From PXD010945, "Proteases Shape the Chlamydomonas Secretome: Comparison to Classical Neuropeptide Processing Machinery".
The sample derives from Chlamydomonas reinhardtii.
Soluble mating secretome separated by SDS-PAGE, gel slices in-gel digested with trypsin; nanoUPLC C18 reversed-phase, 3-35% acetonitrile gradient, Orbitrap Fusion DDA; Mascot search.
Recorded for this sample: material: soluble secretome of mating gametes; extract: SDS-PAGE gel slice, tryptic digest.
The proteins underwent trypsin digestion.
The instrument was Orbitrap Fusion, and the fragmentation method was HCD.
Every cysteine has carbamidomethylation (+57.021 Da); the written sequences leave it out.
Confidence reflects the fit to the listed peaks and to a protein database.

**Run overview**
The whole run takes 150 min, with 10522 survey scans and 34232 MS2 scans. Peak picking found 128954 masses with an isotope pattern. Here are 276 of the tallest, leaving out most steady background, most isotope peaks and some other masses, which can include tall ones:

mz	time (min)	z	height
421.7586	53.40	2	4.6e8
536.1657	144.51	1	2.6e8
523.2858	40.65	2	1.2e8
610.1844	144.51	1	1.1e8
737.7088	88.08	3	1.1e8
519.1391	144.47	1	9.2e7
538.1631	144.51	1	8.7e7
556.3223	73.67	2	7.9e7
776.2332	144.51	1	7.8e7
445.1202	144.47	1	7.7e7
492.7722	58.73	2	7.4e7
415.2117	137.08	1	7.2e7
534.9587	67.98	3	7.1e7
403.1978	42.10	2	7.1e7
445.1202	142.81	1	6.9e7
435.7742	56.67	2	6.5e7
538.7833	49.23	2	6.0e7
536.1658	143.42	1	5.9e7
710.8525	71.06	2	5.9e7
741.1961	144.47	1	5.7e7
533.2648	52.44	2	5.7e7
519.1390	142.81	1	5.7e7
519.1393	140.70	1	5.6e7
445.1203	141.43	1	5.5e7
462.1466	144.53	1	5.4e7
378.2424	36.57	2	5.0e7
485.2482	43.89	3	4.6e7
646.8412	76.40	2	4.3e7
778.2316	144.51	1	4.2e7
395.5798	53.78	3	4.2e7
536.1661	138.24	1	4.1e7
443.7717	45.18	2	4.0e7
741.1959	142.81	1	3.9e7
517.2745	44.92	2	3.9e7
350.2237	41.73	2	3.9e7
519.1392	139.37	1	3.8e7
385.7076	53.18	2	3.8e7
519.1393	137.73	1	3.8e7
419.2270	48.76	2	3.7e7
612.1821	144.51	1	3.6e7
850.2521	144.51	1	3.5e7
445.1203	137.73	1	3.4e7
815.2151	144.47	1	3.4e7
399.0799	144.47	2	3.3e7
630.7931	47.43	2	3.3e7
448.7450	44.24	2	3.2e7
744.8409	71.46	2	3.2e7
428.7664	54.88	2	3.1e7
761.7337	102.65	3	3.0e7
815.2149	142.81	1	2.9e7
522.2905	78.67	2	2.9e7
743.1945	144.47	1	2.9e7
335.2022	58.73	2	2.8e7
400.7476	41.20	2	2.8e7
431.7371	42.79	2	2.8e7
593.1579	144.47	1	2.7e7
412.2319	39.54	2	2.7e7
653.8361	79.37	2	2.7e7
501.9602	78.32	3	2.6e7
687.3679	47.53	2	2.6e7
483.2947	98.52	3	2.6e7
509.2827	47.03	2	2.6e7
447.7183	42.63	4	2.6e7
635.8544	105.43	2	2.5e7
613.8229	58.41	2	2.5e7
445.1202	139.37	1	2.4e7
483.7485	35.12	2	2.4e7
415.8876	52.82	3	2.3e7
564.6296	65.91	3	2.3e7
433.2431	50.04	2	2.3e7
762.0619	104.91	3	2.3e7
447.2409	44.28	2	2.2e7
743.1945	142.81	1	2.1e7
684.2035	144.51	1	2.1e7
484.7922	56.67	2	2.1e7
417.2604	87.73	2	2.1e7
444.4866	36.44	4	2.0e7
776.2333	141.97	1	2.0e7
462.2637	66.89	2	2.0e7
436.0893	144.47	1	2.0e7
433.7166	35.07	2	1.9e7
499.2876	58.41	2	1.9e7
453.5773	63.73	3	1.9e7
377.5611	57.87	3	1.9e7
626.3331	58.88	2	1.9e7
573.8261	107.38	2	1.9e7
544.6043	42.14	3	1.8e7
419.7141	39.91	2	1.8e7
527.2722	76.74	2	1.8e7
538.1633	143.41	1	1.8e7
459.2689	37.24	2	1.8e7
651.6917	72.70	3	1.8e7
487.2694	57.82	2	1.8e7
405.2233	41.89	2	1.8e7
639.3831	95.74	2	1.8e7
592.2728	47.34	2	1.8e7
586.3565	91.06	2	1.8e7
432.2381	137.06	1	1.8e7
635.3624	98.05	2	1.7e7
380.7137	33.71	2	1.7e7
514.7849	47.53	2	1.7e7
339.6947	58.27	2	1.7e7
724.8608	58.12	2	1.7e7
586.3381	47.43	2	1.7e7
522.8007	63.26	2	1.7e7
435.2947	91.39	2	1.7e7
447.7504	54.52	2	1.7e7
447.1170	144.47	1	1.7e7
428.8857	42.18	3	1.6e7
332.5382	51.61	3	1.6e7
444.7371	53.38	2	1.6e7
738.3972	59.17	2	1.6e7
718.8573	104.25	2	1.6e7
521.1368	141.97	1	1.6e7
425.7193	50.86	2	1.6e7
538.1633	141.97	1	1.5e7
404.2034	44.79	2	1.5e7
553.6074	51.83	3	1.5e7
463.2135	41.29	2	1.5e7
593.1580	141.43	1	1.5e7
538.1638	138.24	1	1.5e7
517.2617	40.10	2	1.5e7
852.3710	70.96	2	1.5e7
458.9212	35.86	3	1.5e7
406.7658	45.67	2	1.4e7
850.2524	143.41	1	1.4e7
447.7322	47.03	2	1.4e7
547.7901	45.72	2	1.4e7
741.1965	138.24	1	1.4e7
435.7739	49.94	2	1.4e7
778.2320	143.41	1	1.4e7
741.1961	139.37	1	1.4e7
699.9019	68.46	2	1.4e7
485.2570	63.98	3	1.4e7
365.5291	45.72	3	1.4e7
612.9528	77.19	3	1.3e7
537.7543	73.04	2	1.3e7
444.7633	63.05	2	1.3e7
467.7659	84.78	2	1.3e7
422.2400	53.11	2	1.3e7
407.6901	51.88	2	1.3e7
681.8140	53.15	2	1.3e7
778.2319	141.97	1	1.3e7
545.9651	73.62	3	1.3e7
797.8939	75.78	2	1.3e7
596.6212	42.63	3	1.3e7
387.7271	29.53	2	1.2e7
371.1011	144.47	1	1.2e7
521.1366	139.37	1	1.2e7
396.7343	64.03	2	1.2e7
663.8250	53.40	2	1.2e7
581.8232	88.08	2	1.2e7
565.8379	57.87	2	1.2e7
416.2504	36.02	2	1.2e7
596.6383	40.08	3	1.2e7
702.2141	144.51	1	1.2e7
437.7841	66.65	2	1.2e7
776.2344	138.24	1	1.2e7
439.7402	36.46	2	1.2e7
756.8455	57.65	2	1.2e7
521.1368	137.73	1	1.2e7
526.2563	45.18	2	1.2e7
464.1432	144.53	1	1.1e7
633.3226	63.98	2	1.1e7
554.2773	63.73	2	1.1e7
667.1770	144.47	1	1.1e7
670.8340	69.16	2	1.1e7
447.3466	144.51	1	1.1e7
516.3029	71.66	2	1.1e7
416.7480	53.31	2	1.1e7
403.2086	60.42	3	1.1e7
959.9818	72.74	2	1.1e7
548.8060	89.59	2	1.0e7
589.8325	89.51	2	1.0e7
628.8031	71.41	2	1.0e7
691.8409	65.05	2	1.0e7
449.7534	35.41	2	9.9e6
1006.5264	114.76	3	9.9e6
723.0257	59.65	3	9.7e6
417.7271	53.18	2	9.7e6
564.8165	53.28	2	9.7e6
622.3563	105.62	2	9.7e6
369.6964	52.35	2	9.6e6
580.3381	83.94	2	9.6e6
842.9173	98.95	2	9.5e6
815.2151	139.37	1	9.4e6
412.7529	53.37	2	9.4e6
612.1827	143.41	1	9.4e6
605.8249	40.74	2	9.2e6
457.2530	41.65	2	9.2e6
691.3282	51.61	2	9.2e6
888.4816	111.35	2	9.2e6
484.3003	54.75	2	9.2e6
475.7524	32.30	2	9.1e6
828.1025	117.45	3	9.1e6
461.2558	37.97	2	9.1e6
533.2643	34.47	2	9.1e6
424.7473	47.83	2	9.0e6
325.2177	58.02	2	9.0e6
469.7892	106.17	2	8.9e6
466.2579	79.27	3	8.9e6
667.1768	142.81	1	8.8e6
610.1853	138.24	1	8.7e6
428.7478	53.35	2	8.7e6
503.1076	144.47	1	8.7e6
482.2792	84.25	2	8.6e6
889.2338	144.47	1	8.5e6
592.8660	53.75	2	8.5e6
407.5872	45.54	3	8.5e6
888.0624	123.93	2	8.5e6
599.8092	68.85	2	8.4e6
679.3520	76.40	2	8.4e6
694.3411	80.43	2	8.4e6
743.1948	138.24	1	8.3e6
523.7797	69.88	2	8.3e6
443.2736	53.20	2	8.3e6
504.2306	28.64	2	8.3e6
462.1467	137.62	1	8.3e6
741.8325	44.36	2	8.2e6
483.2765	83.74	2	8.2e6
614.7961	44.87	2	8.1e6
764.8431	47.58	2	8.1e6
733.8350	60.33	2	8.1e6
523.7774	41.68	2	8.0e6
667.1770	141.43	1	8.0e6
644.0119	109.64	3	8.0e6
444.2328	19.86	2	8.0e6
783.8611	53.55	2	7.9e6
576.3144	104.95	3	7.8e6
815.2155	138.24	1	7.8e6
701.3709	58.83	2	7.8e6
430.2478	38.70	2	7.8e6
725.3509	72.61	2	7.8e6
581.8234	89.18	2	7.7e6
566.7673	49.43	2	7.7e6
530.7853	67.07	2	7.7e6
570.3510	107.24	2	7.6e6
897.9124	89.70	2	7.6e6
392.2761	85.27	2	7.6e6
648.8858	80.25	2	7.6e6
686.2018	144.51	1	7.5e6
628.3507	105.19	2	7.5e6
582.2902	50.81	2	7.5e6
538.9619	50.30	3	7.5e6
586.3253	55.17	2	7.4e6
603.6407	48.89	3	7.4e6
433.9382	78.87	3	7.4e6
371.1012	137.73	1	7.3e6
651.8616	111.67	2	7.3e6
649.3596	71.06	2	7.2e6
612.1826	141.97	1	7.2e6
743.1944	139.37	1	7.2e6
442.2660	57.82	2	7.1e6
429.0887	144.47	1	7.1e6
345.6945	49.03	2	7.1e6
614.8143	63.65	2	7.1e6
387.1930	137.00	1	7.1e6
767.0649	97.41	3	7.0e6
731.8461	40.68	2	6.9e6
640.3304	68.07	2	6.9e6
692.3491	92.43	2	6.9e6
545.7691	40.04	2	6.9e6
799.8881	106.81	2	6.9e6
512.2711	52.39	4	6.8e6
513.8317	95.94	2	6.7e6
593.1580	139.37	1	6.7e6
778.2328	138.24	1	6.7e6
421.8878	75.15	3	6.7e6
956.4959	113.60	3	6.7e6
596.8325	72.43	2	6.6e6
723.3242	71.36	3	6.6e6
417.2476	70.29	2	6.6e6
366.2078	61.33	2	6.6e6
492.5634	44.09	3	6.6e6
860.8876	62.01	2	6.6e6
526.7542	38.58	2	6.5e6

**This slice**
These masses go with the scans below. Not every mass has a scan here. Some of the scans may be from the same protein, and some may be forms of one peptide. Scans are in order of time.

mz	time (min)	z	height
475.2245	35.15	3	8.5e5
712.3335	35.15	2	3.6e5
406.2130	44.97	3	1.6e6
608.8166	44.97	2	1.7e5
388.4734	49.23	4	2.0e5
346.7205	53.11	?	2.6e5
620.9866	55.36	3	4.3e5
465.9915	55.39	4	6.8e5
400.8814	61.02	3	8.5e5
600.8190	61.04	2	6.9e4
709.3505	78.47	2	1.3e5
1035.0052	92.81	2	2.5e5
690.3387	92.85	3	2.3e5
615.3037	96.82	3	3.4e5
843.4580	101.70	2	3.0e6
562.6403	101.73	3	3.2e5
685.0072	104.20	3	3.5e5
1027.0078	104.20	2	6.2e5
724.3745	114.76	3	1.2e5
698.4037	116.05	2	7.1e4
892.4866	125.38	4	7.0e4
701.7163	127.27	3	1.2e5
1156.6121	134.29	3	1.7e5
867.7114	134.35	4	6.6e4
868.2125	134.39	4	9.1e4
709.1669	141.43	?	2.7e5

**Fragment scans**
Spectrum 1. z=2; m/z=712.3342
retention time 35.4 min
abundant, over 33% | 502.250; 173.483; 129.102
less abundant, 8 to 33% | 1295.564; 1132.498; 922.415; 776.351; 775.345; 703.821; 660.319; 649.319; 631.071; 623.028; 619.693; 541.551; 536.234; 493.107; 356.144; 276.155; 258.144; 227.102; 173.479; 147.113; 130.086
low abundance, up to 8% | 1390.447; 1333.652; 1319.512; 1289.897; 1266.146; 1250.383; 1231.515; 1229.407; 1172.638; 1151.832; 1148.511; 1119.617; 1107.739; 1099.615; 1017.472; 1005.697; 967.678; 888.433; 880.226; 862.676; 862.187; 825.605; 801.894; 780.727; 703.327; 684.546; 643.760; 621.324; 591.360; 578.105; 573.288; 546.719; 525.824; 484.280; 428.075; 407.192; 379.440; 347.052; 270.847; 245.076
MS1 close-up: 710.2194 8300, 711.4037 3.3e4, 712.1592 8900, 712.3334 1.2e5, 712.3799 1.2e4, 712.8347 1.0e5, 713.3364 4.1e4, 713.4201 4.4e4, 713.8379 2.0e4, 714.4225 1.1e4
Proposed sequence: KYDEIDSAPEEK
Conf.: very high
Protein: Elongation factor Tu, chloroplastic (tufA, P17746)
Assigned peaks: 129.102 = y1-18; 130.086 = y1-17; 147.113 = y1; 258.144 = y2-18; 276.155 = y2; 356.144 = int(PEE); 407.192 = b3; 502.250 = y4; 536.234 = b4; 573.288 = y5; 621.324 = a5; 649.319 = b5; 660.319 = y6; 703.327 = parent-18^2+; 703.821 = parent-17^2+; 775.345 = y7; 888.433 = y8; 922.415 = b8; 1017.472 = y9; 1132.498 = y10; 1148.511 = b10; 1295.564 = y11

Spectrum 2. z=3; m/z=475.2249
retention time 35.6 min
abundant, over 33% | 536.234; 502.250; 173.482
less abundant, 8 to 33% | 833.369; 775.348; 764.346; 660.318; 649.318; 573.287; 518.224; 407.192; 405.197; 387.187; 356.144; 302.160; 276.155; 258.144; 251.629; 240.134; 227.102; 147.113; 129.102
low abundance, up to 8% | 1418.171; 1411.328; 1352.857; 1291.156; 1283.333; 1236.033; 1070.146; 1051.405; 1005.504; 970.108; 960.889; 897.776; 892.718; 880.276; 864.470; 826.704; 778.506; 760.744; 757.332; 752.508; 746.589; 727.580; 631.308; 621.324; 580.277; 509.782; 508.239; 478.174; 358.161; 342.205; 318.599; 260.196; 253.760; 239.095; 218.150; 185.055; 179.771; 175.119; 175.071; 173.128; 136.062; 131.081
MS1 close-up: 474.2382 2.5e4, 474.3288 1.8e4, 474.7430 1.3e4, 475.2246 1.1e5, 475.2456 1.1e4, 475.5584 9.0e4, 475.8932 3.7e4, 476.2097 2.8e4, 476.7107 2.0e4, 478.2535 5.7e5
The same neutral mass as scan 1, in a different charge state and at about the same time. Shared peaks include scan 1's b4, b5, y1, y2, y4, y5, y6 and y7.
Proposed sequence: KYDEIDSAPEEK
Conf.: very high
Protein: Elongation factor Tu, chloroplastic (tufA, P17746)
Assigned peaks: 129.102 = y1-18; 147.113 = y1; 227.102 = int(PE); 251.629 = y4^2+; 258.144 = y2-18; 276.155 = y2; 356.144 = int(PEE); 358.161 = int(DEI); 387.187 = y3-18; 405.197 = y3; 407.192 = b3; 502.250 = y4; 508.239 = a4; 518.224 = b4-18; 536.234 = b4; 573.287 = y5; 621.324 = a5; 631.308 = b5-18; 649.318 = b5; 660.318 = y6; 757.332 = y7-18; 764.346 = b6; 775.348 = y7; 833.369 = b7-18

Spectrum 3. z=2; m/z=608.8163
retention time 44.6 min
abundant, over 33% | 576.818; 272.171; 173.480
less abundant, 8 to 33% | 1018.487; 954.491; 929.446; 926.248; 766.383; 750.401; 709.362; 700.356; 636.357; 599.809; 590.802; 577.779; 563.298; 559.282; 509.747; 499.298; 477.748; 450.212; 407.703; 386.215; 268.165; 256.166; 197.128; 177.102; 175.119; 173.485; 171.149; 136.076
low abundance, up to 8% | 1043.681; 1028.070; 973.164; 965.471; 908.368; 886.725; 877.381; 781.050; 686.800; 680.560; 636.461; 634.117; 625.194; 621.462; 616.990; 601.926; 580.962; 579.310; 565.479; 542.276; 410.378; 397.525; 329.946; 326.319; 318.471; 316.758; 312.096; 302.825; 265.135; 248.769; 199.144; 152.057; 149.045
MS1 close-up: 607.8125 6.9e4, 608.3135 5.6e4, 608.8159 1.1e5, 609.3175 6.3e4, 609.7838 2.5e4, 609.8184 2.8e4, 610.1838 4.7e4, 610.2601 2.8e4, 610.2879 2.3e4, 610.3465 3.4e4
Proposed sequence: VVGFNHIQM(ox)R
Conf.: very high
Protein: Elongation factor Tu, chloroplastic (tufA, P17746)
Assigned peaks: 171.149 = a2; 175.119 = y1; 199.144 = b2; 256.166 = b3; 386.215 = y3-64; 407.703 = y6^2+; 450.212 = y3; 477.748 = y8-64^2+; 499.298 = y4-64; 509.747 = y8^2+; 559.282 = y9^2+; 563.298 = y4; 576.818 = parent-64^2+; 599.809 = parent-18^2+; 636.357 = y5-64; 700.356 = y5; 750.401 = y6-64; 954.491 = y8-64; 1018.487 = y8

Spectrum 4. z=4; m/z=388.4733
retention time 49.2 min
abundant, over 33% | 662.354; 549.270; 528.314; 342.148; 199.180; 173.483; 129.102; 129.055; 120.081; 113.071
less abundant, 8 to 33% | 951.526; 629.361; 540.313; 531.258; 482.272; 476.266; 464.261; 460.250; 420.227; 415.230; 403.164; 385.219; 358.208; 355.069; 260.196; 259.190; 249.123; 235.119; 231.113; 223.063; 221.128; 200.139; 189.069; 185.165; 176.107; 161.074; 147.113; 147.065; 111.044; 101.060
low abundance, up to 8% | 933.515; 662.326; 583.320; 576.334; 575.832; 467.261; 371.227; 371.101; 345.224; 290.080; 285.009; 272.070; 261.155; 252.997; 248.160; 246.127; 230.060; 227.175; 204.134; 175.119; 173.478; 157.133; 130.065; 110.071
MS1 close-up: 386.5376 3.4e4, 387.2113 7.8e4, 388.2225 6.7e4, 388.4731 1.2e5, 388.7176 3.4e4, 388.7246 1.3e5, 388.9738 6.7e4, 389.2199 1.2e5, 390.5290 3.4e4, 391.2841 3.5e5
Proposed sequence: GMVIAKPGTITPHTK
Conf.: high
Protein: Elongation factor Tu, chloroplastic (tufA, P17746)
Assigned peaks: 110.071 = H immonium; 129.102 = y1-18; 147.113 = y1; 161.074 = a2; 189.069 = b2; 248.160 = y2; 385.219 = y3; 464.261 = y4-18; 467.261 = y9-18^2+; 476.266 = y9^2+; 482.272 = y4; 540.313 = y10^2+; 575.832 = y11^2+; 576.334 = y11^2+ 13C; 583.320 = y5; 933.515 = y9-18; 951.526 = y9
Probably co-isolated: FTLGPGGK (2+, m/z 388.72): 204.134 = y2; 249.123 = b2; 261.155 = y3; 358.208 = y4; 415.230 = y5; 528.314 = y6; 629.361 = y7

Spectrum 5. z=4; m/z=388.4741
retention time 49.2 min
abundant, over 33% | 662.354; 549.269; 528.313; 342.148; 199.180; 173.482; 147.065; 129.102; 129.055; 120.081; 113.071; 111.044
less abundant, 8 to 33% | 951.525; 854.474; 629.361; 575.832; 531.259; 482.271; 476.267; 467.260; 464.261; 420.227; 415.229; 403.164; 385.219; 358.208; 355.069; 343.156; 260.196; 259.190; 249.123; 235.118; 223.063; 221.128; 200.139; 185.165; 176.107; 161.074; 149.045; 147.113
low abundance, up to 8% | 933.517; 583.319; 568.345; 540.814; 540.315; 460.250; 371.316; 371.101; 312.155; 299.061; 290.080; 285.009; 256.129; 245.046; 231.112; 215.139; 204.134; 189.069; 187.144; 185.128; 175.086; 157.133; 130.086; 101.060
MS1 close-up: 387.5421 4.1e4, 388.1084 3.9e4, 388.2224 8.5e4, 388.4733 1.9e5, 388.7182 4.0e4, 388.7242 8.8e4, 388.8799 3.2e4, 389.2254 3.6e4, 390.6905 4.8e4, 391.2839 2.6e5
Same precursor as scan 4 and at about the same time. The peaks in common include scan 4's y1, y3, y4, y5, y9, y9^2+, y10^2+ and y11^2+.
Proposed sequence: GMVIAKPGTITPHTK
Conf.: high
Protein: Elongation factor Tu, chloroplastic (tufA, P17746)
Assigned peaks: 129.102 = y1-18; 130.086 = y1-17; 147.113 = y1; 161.074 = a2; 189.069 = b2; 385.219 = y3; 464.261 = y4-18; 467.260 = y9-18^2+; 476.267 = y9^2+; 482.271 = y4; 540.315 = y10^2+; 540.814 = y10^2+ 13C; 575.832 = y11^2+; 583.319 = y5; 854.474 = y8; 933.517 = y9-18; 951.525 = y9
Probably co-isolated: FTLGPGGK (2+, m/z 388.72): 204.134 = y2; 249.123 = b2; 358.208 = y4; 415.229 = y5; 528.313 = y6; 629.361 = y7

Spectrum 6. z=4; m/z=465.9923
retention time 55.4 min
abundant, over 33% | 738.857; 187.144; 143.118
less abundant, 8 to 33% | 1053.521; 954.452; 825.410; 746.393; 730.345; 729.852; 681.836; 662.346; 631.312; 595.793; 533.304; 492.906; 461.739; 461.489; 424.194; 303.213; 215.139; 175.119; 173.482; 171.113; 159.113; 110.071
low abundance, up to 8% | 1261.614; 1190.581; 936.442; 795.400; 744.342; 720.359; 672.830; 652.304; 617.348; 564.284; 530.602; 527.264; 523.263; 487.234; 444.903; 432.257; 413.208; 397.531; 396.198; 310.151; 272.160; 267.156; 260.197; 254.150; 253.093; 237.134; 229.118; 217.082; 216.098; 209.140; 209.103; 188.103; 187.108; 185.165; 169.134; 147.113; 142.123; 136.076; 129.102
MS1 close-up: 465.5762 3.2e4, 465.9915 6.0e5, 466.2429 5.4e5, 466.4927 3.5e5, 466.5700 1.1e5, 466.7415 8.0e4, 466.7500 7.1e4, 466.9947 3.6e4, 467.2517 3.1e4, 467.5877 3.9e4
Proposed sequence: GITINTAHVEYETEKR
Conf.: very high
Protein: Elongation factor Tu, chloroplastic (tufA, P17746)
Assigned peaks: 110.071 = H immonium; 136.076 = Y immonium; 143.118 = a2; 171.113 = b2; 175.119 = y1; 187.144 = int(IT-28); 188.103 = int(NT-28); 209.103 = int(AH); 209.140 = int(HV-28); 215.139 = int(IT); 216.098 = int(NT); 229.118 = int(VE); 237.134 = int(HV); 254.150 = b3-18; 267.156 = y4^2+; 272.160 = b3; 303.213 = y2; 310.151 = int(TAH); 397.531 = y9^3+; 413.208 = y6^2+; 424.194 = int(NTAH); 432.257 = y3; 461.489 = parent-18^4+; 461.739 = parent-17^4+; 492.906 = y12^3+; 527.264 = y8^2+; 530.602 = y13^3+; 533.304 = y4; 564.284 = y14^3+; 595.793 = y9^2+; 631.312 = y10^2+; 662.346 = y5; 672.830 = y11-18^2+; 681.836 = y11^2+; 729.852 = y12-18^2+; 730.345 = y12-17^2+; 738.857 = y12^2+; 795.400 = y13^2+; 825.410 = y6; 936.442 = y7-18; 954.452 = y7; 1053.521 = y8; 1190.581 = y9; 1261.614 = y10

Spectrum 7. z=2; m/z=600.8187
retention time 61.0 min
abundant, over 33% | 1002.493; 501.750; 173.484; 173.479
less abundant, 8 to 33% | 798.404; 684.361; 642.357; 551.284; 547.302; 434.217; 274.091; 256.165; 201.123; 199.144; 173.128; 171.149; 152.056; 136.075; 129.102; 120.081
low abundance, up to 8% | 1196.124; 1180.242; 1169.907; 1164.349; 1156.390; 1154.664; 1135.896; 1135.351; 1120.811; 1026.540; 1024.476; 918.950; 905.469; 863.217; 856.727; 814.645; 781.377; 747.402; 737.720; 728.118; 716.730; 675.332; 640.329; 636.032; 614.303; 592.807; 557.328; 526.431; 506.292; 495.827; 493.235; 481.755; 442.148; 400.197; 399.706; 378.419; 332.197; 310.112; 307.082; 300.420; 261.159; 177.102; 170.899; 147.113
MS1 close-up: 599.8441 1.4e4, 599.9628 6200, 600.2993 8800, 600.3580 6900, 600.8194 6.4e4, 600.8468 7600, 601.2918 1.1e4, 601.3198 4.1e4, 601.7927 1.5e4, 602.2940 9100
Compared with scan 3, the neutral mass is about 16.00 Da lighter. The peaks in common include scan 3's b2 and b3. Shifted by that mass, divided by the ion's charge: scan 3's y3 to 434.217, y4 to 547.302, y5 to 684.361, y6^2+ to 399.706, y8 to 1002.493.
Proposed sequence: VVGFNHIQMR
Conf.: very high
Protein: Elongation factor Tu, chloroplastic (tufA, P17746)
Assigned peaks: 120.081 = F immonium; 171.149 = a2; 199.144 = b2; 256.165 = b3; 399.706 = y6^2+; 434.217 = y3; 493.235 = y8-17^2+; 501.750 = y8^2+; 547.302 = y4; 551.284 = y9^2+; 684.361 = y5; 781.377 = y6-17; 798.404 = y6; 1002.493 = y8

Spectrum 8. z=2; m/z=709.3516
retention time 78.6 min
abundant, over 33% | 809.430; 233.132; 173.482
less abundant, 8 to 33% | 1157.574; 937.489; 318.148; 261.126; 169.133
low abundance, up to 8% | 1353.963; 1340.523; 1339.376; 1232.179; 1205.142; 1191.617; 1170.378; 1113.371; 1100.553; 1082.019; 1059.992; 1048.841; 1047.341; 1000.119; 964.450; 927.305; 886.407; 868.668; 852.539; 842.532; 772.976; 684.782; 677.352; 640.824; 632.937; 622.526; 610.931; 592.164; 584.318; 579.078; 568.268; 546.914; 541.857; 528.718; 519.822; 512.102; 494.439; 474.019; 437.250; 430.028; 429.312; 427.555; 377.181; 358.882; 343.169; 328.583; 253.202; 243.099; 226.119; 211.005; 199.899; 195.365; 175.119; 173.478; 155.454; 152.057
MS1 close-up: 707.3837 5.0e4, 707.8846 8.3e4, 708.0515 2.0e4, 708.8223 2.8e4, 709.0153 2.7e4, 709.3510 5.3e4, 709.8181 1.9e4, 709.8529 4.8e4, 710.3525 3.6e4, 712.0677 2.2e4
Proposed sequence: M(ox)IGYQPQFYVR
Conf.: very high
Protein: Elongation factor Tu, chloroplastic (tufA, P17746)
Assigned peaks: 175.119 = y1; 233.132 = a2; 261.126 = b2; 318.148 = b3; 437.250 = y3; 584.318 = y4; 677.352 = parent-64^2+; 809.430 = y6; 937.489 = y7; 1100.553 = y8; 1157.574 = y9

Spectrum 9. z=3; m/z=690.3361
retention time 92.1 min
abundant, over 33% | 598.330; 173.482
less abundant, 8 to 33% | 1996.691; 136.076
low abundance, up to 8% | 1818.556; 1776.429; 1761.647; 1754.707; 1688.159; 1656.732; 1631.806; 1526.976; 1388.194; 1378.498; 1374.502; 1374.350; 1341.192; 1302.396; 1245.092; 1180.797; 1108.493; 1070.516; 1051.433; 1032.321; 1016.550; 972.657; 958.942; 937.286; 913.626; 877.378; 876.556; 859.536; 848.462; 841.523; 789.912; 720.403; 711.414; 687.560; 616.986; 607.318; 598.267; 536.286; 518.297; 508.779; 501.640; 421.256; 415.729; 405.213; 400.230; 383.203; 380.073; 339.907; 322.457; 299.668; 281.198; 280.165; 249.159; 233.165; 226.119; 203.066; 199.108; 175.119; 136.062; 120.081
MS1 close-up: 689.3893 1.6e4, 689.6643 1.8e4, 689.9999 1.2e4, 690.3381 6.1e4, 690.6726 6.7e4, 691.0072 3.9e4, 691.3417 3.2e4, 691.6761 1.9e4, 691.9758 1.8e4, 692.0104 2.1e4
Proposed sequence: IYQLM(ox)DNVDSYIPTPQR
Conf.: high
Protein: Elongation factor Tu, chloroplastic (tufA, P17746)
Assigned peaks: 136.076 = Y immonium; 175.119 = y1; 249.159 = a2; 299.668 = y5^2+; 383.203 = y3-17; 400.230 = y3; 405.213 = b3; 518.297 = b4; 598.330 = y5; 711.414 = y6; 877.378 = b7-17; 1108.493 = b9

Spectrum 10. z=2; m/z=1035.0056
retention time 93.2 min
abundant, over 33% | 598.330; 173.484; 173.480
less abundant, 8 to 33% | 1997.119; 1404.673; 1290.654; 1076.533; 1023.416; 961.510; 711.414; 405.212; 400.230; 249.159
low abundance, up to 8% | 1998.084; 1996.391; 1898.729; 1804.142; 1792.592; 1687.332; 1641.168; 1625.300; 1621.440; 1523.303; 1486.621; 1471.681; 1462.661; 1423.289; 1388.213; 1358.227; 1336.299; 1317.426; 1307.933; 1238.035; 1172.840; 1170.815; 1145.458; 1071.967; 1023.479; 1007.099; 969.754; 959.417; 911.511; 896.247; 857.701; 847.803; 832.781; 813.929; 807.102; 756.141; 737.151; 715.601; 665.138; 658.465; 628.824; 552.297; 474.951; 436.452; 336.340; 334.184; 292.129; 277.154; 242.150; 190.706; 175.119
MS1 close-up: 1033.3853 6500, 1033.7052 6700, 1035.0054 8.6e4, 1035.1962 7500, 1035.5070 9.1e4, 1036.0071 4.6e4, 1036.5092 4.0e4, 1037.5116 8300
Same neutral mass as scan 9, at another charge. Recurring here: that scan's b3, y1, y3, y5 and y6.
Proposed sequence: IYQLM(ox)DNVDSYIPTPQR
Conf.: very high
Protein: Elongation factor Tu, chloroplastic (tufA, P17746)
Assigned peaks: 175.119 = y1; 249.159 = a2; 277.154 = b2; 400.230 = y3; 405.212 = b3; 598.330 = y5; 711.414 = y6; 961.510 = y8; 1076.533 = y9; 1404.673 = y12; 1471.681 = b12

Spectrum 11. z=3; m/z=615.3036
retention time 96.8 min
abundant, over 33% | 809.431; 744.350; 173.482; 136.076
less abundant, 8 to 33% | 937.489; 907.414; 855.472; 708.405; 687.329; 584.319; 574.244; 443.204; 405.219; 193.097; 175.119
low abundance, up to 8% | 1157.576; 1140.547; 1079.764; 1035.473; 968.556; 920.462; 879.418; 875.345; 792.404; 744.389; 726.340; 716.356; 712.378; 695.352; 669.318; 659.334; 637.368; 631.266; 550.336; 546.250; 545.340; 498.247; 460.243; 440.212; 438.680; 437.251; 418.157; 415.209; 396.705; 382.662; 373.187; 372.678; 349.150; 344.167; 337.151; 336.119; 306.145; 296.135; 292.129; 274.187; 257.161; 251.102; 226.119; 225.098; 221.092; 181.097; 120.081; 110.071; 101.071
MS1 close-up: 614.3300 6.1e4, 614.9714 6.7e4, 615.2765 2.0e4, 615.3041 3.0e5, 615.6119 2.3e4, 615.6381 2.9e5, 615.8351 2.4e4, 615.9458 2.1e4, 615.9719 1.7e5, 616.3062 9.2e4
Relative to scan 8, this peptide measures about 426.20 Da heavier. The peaks in common include that scan's y1, y3, y4, y6, y7 and y9. Shifted by that mass: that scan's b2 to 687.329 (b6 here), b3 to 744.350 (b7 here).
Proposed sequence: HSAFMIGYQPQFYVR
Conf.: very high
Protein: Elongation factor Tu, chloroplastic (tufA, P17746)
Assigned peaks: 101.071 = Q immonium; 110.071 = H immonium; 120.081 = F immonium; 136.076 = Y immonium; 175.119 = y1; 193.097 = int(GY-28); 221.092 = int(GY); 225.098 = b2; 226.119 = int(QP); 257.161 = y2-17; 274.187 = y2; 292.129 = int(YQ); 296.135 = b3; 306.145 = int(SAF); 344.167 = b6^2+; 349.150 = int(GYQ); 372.678 = b7^2+; 373.187 = int(PQF); 396.705 = y6-17^2+; 405.219 = y6^2+; 415.209 = a4; 437.251 = y3; 443.204 = b4; 546.250 = a5; 574.244 = b5; 584.319 = y4; 659.334 = a6; 669.318 = b6-18; 687.329 = b6; 695.352 = y5-17; 712.378 = y5; 716.356 = a7; 726.340 = b7-18; 744.350 = b7; 792.404 = y6-17; 809.431 = y6; 879.418 = a8; 907.414 = b8; 920.462 = y7-17; 937.489 = y7; 1035.473 = b9; 1140.547 = y9-17; 1157.576 = y9

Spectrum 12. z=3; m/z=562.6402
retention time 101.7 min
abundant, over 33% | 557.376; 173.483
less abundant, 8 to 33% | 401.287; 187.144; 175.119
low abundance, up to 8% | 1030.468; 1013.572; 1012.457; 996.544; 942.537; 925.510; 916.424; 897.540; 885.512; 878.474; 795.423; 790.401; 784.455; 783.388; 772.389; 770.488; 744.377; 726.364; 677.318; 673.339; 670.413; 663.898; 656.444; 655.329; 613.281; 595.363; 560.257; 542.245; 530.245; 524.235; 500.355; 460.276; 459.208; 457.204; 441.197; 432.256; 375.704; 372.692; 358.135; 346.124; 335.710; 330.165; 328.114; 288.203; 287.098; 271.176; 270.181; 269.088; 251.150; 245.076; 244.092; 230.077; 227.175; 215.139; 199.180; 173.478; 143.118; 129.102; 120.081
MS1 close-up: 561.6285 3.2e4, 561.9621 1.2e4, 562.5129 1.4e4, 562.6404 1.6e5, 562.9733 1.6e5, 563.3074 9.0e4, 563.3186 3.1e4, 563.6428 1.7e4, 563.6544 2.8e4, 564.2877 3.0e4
Proposed sequence: TLDETLAGDNVGVLLR
Conf.: very high
Protein: Elongation factor Tu, chloroplastic (tufA, P17746)
Assigned peaks: 175.119 = y1; 187.144 = a2; 199.180 = int(LL-28); 215.139 = b2; 227.175 = int(LL); 230.077 = int(DN); 244.092 = int(AGD); 245.076 = int(DE); 270.181 = int(GVL); 271.176 = y2-17; 287.098 = int(GDN); 288.203 = y2; 328.114 = int(DET-18); 330.165 = b3; 346.124 = int(DET); 358.135 = int(AGDN); 401.287 = y3; 441.197 = b4-18; 459.208 = b4; 500.355 = y4; 542.245 = b5-18; 557.376 = y5; 560.257 = b5; 655.329 = b6-18; 656.444 = y6; 673.339 = b6; 726.364 = b7-18; 744.377 = b7; 770.488 = y7; 783.388 = b8-18; 885.512 = y8; 916.424 = b9; 925.510 = y9-17; 942.537 = y9; 996.544 = y10-17; 1012.457 = b10-18; 1013.572 = y10; 1030.468 = b10

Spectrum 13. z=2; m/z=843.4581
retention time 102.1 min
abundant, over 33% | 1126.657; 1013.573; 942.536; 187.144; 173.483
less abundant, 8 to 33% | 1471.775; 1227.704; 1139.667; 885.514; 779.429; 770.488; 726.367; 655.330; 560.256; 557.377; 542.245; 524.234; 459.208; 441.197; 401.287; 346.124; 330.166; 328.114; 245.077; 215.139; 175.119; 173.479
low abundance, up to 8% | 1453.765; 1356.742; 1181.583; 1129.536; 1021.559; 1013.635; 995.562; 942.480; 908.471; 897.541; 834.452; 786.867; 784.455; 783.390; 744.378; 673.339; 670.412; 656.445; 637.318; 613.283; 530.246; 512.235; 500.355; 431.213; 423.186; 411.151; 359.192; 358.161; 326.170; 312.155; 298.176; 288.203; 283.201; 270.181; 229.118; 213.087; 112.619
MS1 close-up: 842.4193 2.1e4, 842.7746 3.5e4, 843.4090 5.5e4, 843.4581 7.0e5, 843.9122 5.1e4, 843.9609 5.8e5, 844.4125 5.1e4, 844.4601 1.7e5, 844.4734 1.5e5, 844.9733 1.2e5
The same neutral mass as scan 12, in a different charge state and at about the same time. Shared peaks include that scan's y3, y4, y5, y6, y7, y8, y9 and y10.
Proposed sequence: TLDETLAGDNVGVLLR
Conf.: very high
Protein: Elongation factor Tu, chloroplastic (tufA, P17746)
Assigned peaks: 175.119 = y1; 187.144 = a2; 215.139 = b2; 229.118 = int(LD); 245.077 = int(DE); 270.181 = int(GVL); 288.203 = y2; 312.155 = b3-18; 328.114 = int(DET-18); 330.166 = b3; 346.124 = int(DET); 358.161 = int(LDE); 401.287 = y3; 431.213 = a4; 441.197 = b4-18; 459.208 = b4; 500.355 = y4; 542.245 = b5-18; 557.377 = y5; 560.256 = b5; 655.330 = b6-18; 656.445 = y6; 673.339 = b6; 726.367 = b7-18; 744.378 = b7; 770.488 = y7; 783.390 = b8-18; 834.452 = parent-18^2+; 885.514 = y8; 942.536 = y9; 995.562 = y10-18; 1013.573 = y10; 1126.657 = y11; 1129.536 = b11; 1227.704 = y12; 1356.742 = y13; 1453.765 = y14-18; 1471.775 = y14

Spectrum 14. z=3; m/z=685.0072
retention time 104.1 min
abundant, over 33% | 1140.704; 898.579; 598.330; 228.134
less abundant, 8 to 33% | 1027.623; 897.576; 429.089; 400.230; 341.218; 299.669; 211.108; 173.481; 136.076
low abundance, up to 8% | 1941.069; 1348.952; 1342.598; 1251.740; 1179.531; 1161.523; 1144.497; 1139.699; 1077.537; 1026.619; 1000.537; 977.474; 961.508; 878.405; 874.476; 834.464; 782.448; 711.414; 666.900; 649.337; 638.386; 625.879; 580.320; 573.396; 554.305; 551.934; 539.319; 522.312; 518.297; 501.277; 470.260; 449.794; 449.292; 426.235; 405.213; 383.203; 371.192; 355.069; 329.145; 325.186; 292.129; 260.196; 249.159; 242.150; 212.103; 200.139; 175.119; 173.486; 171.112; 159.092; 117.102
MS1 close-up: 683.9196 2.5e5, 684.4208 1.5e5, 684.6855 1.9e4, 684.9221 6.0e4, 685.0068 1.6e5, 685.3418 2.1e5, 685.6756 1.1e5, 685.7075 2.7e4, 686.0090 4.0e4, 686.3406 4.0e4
Against scan 9, this peptide measures about 15.99 Da lighter. Shared peaks include that scan's b3, b4, y1, y3, y5, y5^2+ and y6.
Proposed sequence: IYQLMDNVDSYIPTPQR
Conf.: very high
Protein: Elongation factor Tu, chloroplastic (tufA, P17746)
Assigned peaks: 136.076 = Y immonium; 175.119 = y1; 242.150 = int(QL); 249.159 = a2; 292.129 = int(YQ); 299.669 = y5^2+; 329.145 = int(DNV); 383.203 = y3-17; 400.230 = y3; 405.213 = b3; 501.277 = y4; 518.297 = b4; 580.320 = y5-18; 598.330 = y5; 649.337 = b5; 711.414 = y6; 874.476 = y7; 878.405 = b7; 961.508 = y8; 977.474 = b8; 1161.523 = b10-18; 1179.531 = b10; 1342.598 = b11

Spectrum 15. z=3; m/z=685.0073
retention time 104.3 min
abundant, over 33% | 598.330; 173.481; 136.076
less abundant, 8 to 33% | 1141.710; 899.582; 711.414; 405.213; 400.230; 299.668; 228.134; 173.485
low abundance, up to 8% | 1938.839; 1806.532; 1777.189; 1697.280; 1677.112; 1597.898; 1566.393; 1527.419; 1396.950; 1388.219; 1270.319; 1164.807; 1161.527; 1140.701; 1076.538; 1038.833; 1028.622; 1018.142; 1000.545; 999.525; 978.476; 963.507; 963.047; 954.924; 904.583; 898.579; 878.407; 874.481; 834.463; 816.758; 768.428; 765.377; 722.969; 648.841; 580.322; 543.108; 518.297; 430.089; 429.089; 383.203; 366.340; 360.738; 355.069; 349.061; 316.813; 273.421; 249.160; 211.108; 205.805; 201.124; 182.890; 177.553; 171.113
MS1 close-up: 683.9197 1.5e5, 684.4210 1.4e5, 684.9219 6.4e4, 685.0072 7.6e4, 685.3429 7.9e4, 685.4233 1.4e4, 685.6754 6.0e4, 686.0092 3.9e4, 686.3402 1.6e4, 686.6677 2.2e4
The same precursor as scan 14 and at about the same time. The peaks in common include that scan's b3, b4, b7, y3, y5, y5^2+, y6 and y7.
Proposed sequence: IYQLMDNVDSYIPTPQR
Conf.: very high
Protein: Elongation factor Tu, chloroplastic (tufA, P17746)
Assigned peaks: 136.076 = Y immonium; 249.160 = a2; 299.668 = y5^2+; 383.203 = y3-17; 400.230 = y3; 405.213 = b3; 518.297 = b4; 580.322 = y5-18; 598.330 = y5; 711.414 = y6; 874.481 = y7; 878.407 = b7; 1076.538 = y9; 1161.527 = b10-18

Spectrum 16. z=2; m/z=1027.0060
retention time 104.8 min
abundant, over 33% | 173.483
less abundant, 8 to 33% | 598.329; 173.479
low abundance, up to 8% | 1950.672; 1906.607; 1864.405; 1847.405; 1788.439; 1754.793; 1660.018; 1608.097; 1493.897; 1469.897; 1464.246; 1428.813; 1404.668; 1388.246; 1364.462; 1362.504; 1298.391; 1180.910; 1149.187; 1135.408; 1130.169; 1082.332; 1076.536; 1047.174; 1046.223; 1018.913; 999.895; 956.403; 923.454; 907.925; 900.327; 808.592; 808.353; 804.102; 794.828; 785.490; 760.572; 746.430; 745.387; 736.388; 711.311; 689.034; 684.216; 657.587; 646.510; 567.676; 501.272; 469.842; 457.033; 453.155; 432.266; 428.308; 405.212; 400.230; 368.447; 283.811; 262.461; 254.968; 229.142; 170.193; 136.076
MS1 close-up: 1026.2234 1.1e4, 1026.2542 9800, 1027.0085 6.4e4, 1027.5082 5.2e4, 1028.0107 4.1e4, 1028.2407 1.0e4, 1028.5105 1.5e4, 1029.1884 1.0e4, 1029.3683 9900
Same neutral mass as scan 14, in a different charge state. The peaks in common include scan 14's b3, y3, y4 and y5.
Proposed sequence: IYQLMDNVDSYIPTPQR
Conf.: high
Protein: Elongation factor Tu, chloroplastic (tufA, P17746)
Assigned peaks: 136.076 = Y immonium; 400.230 = y3; 405.212 = b3; 501.272 = y4; 598.329 = y5; 1076.536 = y9; 1404.668 = y12

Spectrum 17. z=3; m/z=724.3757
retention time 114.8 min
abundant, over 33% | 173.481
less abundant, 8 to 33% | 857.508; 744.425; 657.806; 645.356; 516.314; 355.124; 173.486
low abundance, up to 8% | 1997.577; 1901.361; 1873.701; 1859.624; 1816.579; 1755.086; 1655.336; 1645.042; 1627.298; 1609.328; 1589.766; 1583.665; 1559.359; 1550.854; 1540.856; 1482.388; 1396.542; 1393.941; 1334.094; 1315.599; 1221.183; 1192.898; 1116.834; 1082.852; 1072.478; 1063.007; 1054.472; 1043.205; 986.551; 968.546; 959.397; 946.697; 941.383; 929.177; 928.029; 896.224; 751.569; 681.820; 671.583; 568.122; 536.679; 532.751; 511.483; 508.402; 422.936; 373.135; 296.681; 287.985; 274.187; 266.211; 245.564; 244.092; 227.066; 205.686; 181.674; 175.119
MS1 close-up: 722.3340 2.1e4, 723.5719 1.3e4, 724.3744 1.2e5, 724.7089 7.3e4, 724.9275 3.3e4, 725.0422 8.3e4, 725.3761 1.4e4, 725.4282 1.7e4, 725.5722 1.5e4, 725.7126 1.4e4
Proposed sequence: EDQVDDKELLELVELEVR
Conf.: very high
Protein: Elongation factor Tu, chloroplastic (tufA, P17746)
Assigned peaks: 175.119 = y1; 227.066 = b2-18; 274.187 = y2; 355.124 = b3-18; 373.135 = b3; 516.314 = y4; 645.356 = y5; 657.806 = b11^2+; 744.425 = y6; 857.508 = y7; 941.383 = b8-18; 959.397 = b8; 968.546 = y8-18; 986.551 = y8; 1054.472 = b9-18; 1072.478 = b9

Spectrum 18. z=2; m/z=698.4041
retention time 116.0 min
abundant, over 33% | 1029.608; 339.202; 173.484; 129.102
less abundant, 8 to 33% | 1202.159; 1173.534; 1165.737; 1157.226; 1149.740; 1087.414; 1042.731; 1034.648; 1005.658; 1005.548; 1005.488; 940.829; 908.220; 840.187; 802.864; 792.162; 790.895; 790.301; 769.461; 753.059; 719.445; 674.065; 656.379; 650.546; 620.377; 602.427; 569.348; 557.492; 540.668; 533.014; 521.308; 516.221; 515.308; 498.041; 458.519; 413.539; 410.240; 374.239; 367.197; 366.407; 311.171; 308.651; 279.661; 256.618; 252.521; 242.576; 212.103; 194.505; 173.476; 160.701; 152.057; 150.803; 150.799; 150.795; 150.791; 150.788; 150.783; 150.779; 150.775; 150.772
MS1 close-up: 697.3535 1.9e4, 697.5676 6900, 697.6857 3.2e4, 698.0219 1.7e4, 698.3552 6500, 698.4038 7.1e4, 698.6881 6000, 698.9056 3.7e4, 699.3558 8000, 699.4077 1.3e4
Proposed sequence: (pyro)-QVGVPNVVVFLNK
Conf.: high
Protein: Elongation factor Tu, chloroplastic (tufA, P17746)
Assigned peaks: 129.102 = y1-18; 311.171 = int(VPN); 339.202 = a4; 367.197 = b4; 374.239 = y3; 410.240 = int(VPNV); 515.308 = y9^2+; 521.308 = y4; 620.377 = y5; 656.379 = int(PNVVVF); 719.445 = y6; 1005.548 = b10-17; 1029.608 = y9

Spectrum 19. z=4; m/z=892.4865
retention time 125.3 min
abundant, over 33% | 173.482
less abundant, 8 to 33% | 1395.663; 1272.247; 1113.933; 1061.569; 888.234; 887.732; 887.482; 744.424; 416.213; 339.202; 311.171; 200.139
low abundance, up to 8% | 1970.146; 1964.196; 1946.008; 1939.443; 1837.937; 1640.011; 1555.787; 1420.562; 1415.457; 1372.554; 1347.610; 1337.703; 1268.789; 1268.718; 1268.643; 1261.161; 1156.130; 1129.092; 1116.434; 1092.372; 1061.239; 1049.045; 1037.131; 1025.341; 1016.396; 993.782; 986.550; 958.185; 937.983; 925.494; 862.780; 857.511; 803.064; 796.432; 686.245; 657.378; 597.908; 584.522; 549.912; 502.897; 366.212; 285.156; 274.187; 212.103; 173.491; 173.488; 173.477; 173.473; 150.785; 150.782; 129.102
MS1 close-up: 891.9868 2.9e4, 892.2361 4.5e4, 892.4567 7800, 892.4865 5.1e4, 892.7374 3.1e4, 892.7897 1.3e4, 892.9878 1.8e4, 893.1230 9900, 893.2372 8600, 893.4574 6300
Proposed sequence: QVGVPNVVVFLNKEDQVDDKELLELVELEVR at M+2
Conf.: low
Protein: Elongation factor Tu, chloroplastic (tufA, P17746), if the peptide is right
Assigned peaks: 200.139 = a2; 274.187 = y2; 285.156 = b3; 366.212 = b4-18; 744.424 = y6; 857.511 = y7; 887.482 = parent-18^4+; 887.732 = parent-17^4+; 986.550 = y8; 1061.239 = y27^3+; 1061.569 = y27^3+ 13C

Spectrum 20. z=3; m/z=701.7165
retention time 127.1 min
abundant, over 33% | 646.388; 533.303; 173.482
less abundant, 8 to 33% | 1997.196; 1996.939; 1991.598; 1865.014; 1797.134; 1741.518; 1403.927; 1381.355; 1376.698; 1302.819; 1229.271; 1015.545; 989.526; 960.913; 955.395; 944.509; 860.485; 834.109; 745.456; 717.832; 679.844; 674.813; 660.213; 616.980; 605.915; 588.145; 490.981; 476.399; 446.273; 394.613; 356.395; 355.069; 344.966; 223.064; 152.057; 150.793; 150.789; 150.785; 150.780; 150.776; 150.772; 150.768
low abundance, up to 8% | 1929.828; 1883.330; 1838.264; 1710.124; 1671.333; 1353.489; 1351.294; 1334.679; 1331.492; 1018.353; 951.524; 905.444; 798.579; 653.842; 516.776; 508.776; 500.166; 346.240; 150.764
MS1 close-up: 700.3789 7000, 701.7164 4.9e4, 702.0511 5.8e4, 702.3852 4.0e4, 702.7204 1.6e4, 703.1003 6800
Proposed sequence: ETDKPFLLAVEDVLSITGR
Conf.: high
Protein: Elongation factor Tu, chloroplastic (tufA, P17746)
Assigned peaks: 446.273 = y4; 533.303 = y5; 646.388 = y6; 679.844 = b12^2+; 745.456 = y7; 860.485 = y8; 944.509 = b8; 989.526 = y9; 1015.545 = b9

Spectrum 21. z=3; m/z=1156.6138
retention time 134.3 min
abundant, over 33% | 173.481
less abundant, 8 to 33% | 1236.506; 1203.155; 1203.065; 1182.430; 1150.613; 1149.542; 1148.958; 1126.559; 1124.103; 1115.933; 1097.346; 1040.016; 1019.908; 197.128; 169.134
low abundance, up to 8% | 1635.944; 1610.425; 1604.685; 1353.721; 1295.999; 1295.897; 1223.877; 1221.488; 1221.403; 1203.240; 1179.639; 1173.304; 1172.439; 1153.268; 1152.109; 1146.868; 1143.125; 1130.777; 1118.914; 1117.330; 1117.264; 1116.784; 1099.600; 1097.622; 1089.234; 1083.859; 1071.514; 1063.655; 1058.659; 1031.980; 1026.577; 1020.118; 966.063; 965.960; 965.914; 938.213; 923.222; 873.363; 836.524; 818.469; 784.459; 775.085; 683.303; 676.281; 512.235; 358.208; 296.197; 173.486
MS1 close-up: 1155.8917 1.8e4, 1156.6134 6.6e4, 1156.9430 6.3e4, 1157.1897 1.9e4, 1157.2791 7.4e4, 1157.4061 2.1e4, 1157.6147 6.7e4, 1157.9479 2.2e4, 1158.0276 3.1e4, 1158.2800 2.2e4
Proposed sequence: ETLDKYEFPGDEIPVVPGSALLALEALIENPK
Conf.: low
Protein: Elongation factor Tu, chloroplastic (tufA, P17746), if the peptide is right
Assigned peaks: 358.208 = y3; 784.459 = y7; 818.469 = y16^2+; 966.063 = y19^2+; 1026.577 = y9; 1097.622 = y10; 1150.613 = parent-18^3+; 1635.944 = y16

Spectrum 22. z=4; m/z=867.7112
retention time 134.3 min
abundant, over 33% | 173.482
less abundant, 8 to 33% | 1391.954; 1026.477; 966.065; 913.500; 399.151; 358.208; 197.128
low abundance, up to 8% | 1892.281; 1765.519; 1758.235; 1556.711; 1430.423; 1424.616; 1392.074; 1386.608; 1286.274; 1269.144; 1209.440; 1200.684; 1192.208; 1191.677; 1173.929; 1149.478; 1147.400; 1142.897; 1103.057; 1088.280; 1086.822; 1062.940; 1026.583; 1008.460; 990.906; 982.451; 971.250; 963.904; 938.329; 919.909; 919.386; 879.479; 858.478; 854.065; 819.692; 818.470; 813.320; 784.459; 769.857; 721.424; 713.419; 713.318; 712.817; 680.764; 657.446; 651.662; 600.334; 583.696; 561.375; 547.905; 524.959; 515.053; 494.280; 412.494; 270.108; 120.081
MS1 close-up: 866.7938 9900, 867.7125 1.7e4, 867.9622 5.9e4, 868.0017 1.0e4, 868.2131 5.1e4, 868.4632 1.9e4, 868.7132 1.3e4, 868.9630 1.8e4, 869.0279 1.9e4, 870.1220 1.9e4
Proposed sequence: ETLDKYEFPGDEIPVVPGSALLALEALIENPK
Conf.: high
Protein: Elongation factor Tu, chloroplastic (tufA, P17746)
Assigned peaks: 120.081 = F immonium; 270.108 = int(PGD); 358.208 = y3; 399.151 = int(PGDE); 600.334 = y5; 712.817 = b12^2+; 713.318 = b12^2+ 13C; 713.419 = y6; 784.459 = y7; 818.470 = y16^2+; 913.500 = y8; 966.065 = y19^2+; 1008.460 = b8-18; 1026.477 = b8; 1026.583 = y9; 1424.616 = b12

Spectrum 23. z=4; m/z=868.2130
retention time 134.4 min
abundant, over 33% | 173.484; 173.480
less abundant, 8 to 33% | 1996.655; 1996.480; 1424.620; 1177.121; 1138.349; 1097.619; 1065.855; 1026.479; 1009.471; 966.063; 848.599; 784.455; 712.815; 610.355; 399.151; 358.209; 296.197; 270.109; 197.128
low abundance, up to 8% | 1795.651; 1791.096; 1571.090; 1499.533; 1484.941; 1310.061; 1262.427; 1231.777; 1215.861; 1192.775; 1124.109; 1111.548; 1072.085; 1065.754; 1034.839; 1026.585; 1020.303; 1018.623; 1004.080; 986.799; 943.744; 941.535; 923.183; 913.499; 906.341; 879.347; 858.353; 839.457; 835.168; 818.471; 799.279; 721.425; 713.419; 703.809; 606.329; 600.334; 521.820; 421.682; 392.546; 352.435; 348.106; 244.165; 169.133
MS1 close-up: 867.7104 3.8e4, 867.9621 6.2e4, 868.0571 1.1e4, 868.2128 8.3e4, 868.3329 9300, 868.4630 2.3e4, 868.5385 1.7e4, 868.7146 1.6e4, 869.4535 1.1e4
Proposed sequence: ETLDKYEFPGDEIPVVPGSALLALEALIENPK at M+2
Conf.: high
Protein: Elongation factor Tu, chloroplastic (tufA, P17746)
Assigned peaks: 244.165 = y2; 270.109 = int(PGD); 296.197 = int(PVV); 358.209 = y3; 399.151 = int(PGDE); 600.334 = y5; 703.809 = b12-18^2+; 712.815 = b12^2+; 713.419 = y6; 784.455 = y7; 818.471 = y16^2+; 913.499 = y8; 966.063 = y19^2+; 1026.479 = b8; 1026.585 = y9; 1097.619 = y10; 1424.620 = b12

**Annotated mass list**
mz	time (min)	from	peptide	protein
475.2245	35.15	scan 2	KYDEIDSAPEEK	tufA
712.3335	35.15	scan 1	KYDEIDSAPEEK	tufA
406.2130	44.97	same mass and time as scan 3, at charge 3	VVGFNHIQM(ox)R	tufA
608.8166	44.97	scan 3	VVGFNHIQM(ox)R	tufA
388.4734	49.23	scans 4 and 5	GMVIAKPGTITPHTK	tufA
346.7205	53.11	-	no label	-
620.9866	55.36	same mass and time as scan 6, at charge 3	GITINTAHVEYETEKR	tufA
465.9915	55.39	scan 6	GITINTAHVEYETEKR	tufA
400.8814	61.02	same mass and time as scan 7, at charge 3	VVGFNHIQMR	tufA
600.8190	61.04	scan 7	VVGFNHIQMR	tufA
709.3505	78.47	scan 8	M(ox)IGYQPQFYVR	tufA
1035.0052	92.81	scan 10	IYQLM(ox)DNVDSYIPTPQR	tufA
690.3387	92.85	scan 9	IYQLM(ox)DNVDSYIPTPQR	tufA
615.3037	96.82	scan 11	HSAFMIGYQPQFYVR	tufA
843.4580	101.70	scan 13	TLDETLAGDNVGVLLR	tufA
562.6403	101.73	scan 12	TLDETLAGDNVGVLLR	tufA
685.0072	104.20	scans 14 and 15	IYQLMDNVDSYIPTPQR	tufA
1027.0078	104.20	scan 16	IYQLMDNVDSYIPTPQR	tufA
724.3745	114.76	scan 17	EDQVDDKELLELVELEVR	tufA
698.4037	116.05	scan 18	(pyro)-QVGVPNVVVFLNK	tufA
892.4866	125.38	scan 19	QVGVPNVVVFLNKEDQVDDKELLELVELEVR at M+2 (uncertain)	tufA, if the peptide is right
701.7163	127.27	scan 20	ETDKPFLLAVEDVLSITGR	tufA
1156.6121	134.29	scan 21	ETLDKYEFPGDEIPVVPGSALLALEALIENPK (uncertain)	tufA, if the peptide is right
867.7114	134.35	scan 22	ETLDKYEFPGDEIPVVPGSALLALEALIENPK	tufA
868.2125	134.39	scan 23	ETLDKYEFPGDEIPVVPGSALLALEALIENPK at M+2	tufA
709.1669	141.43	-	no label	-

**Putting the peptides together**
- Scans 1, 2, 3, 4, 5, 6, 7, 8, 9, 10, 11, 12, 13, 14, 15, 16, 17, 18, 20, 22 and 23: 12 peptides of Elongation factor Tu, chloroplastic (tufA, P17746). These scans cover residues 46-57, 60-75, 125-187, 199-234, 275-290, 300-314, 330-344 and 352-361 of its 418 residues. Scans 19 and 21 may belong here too.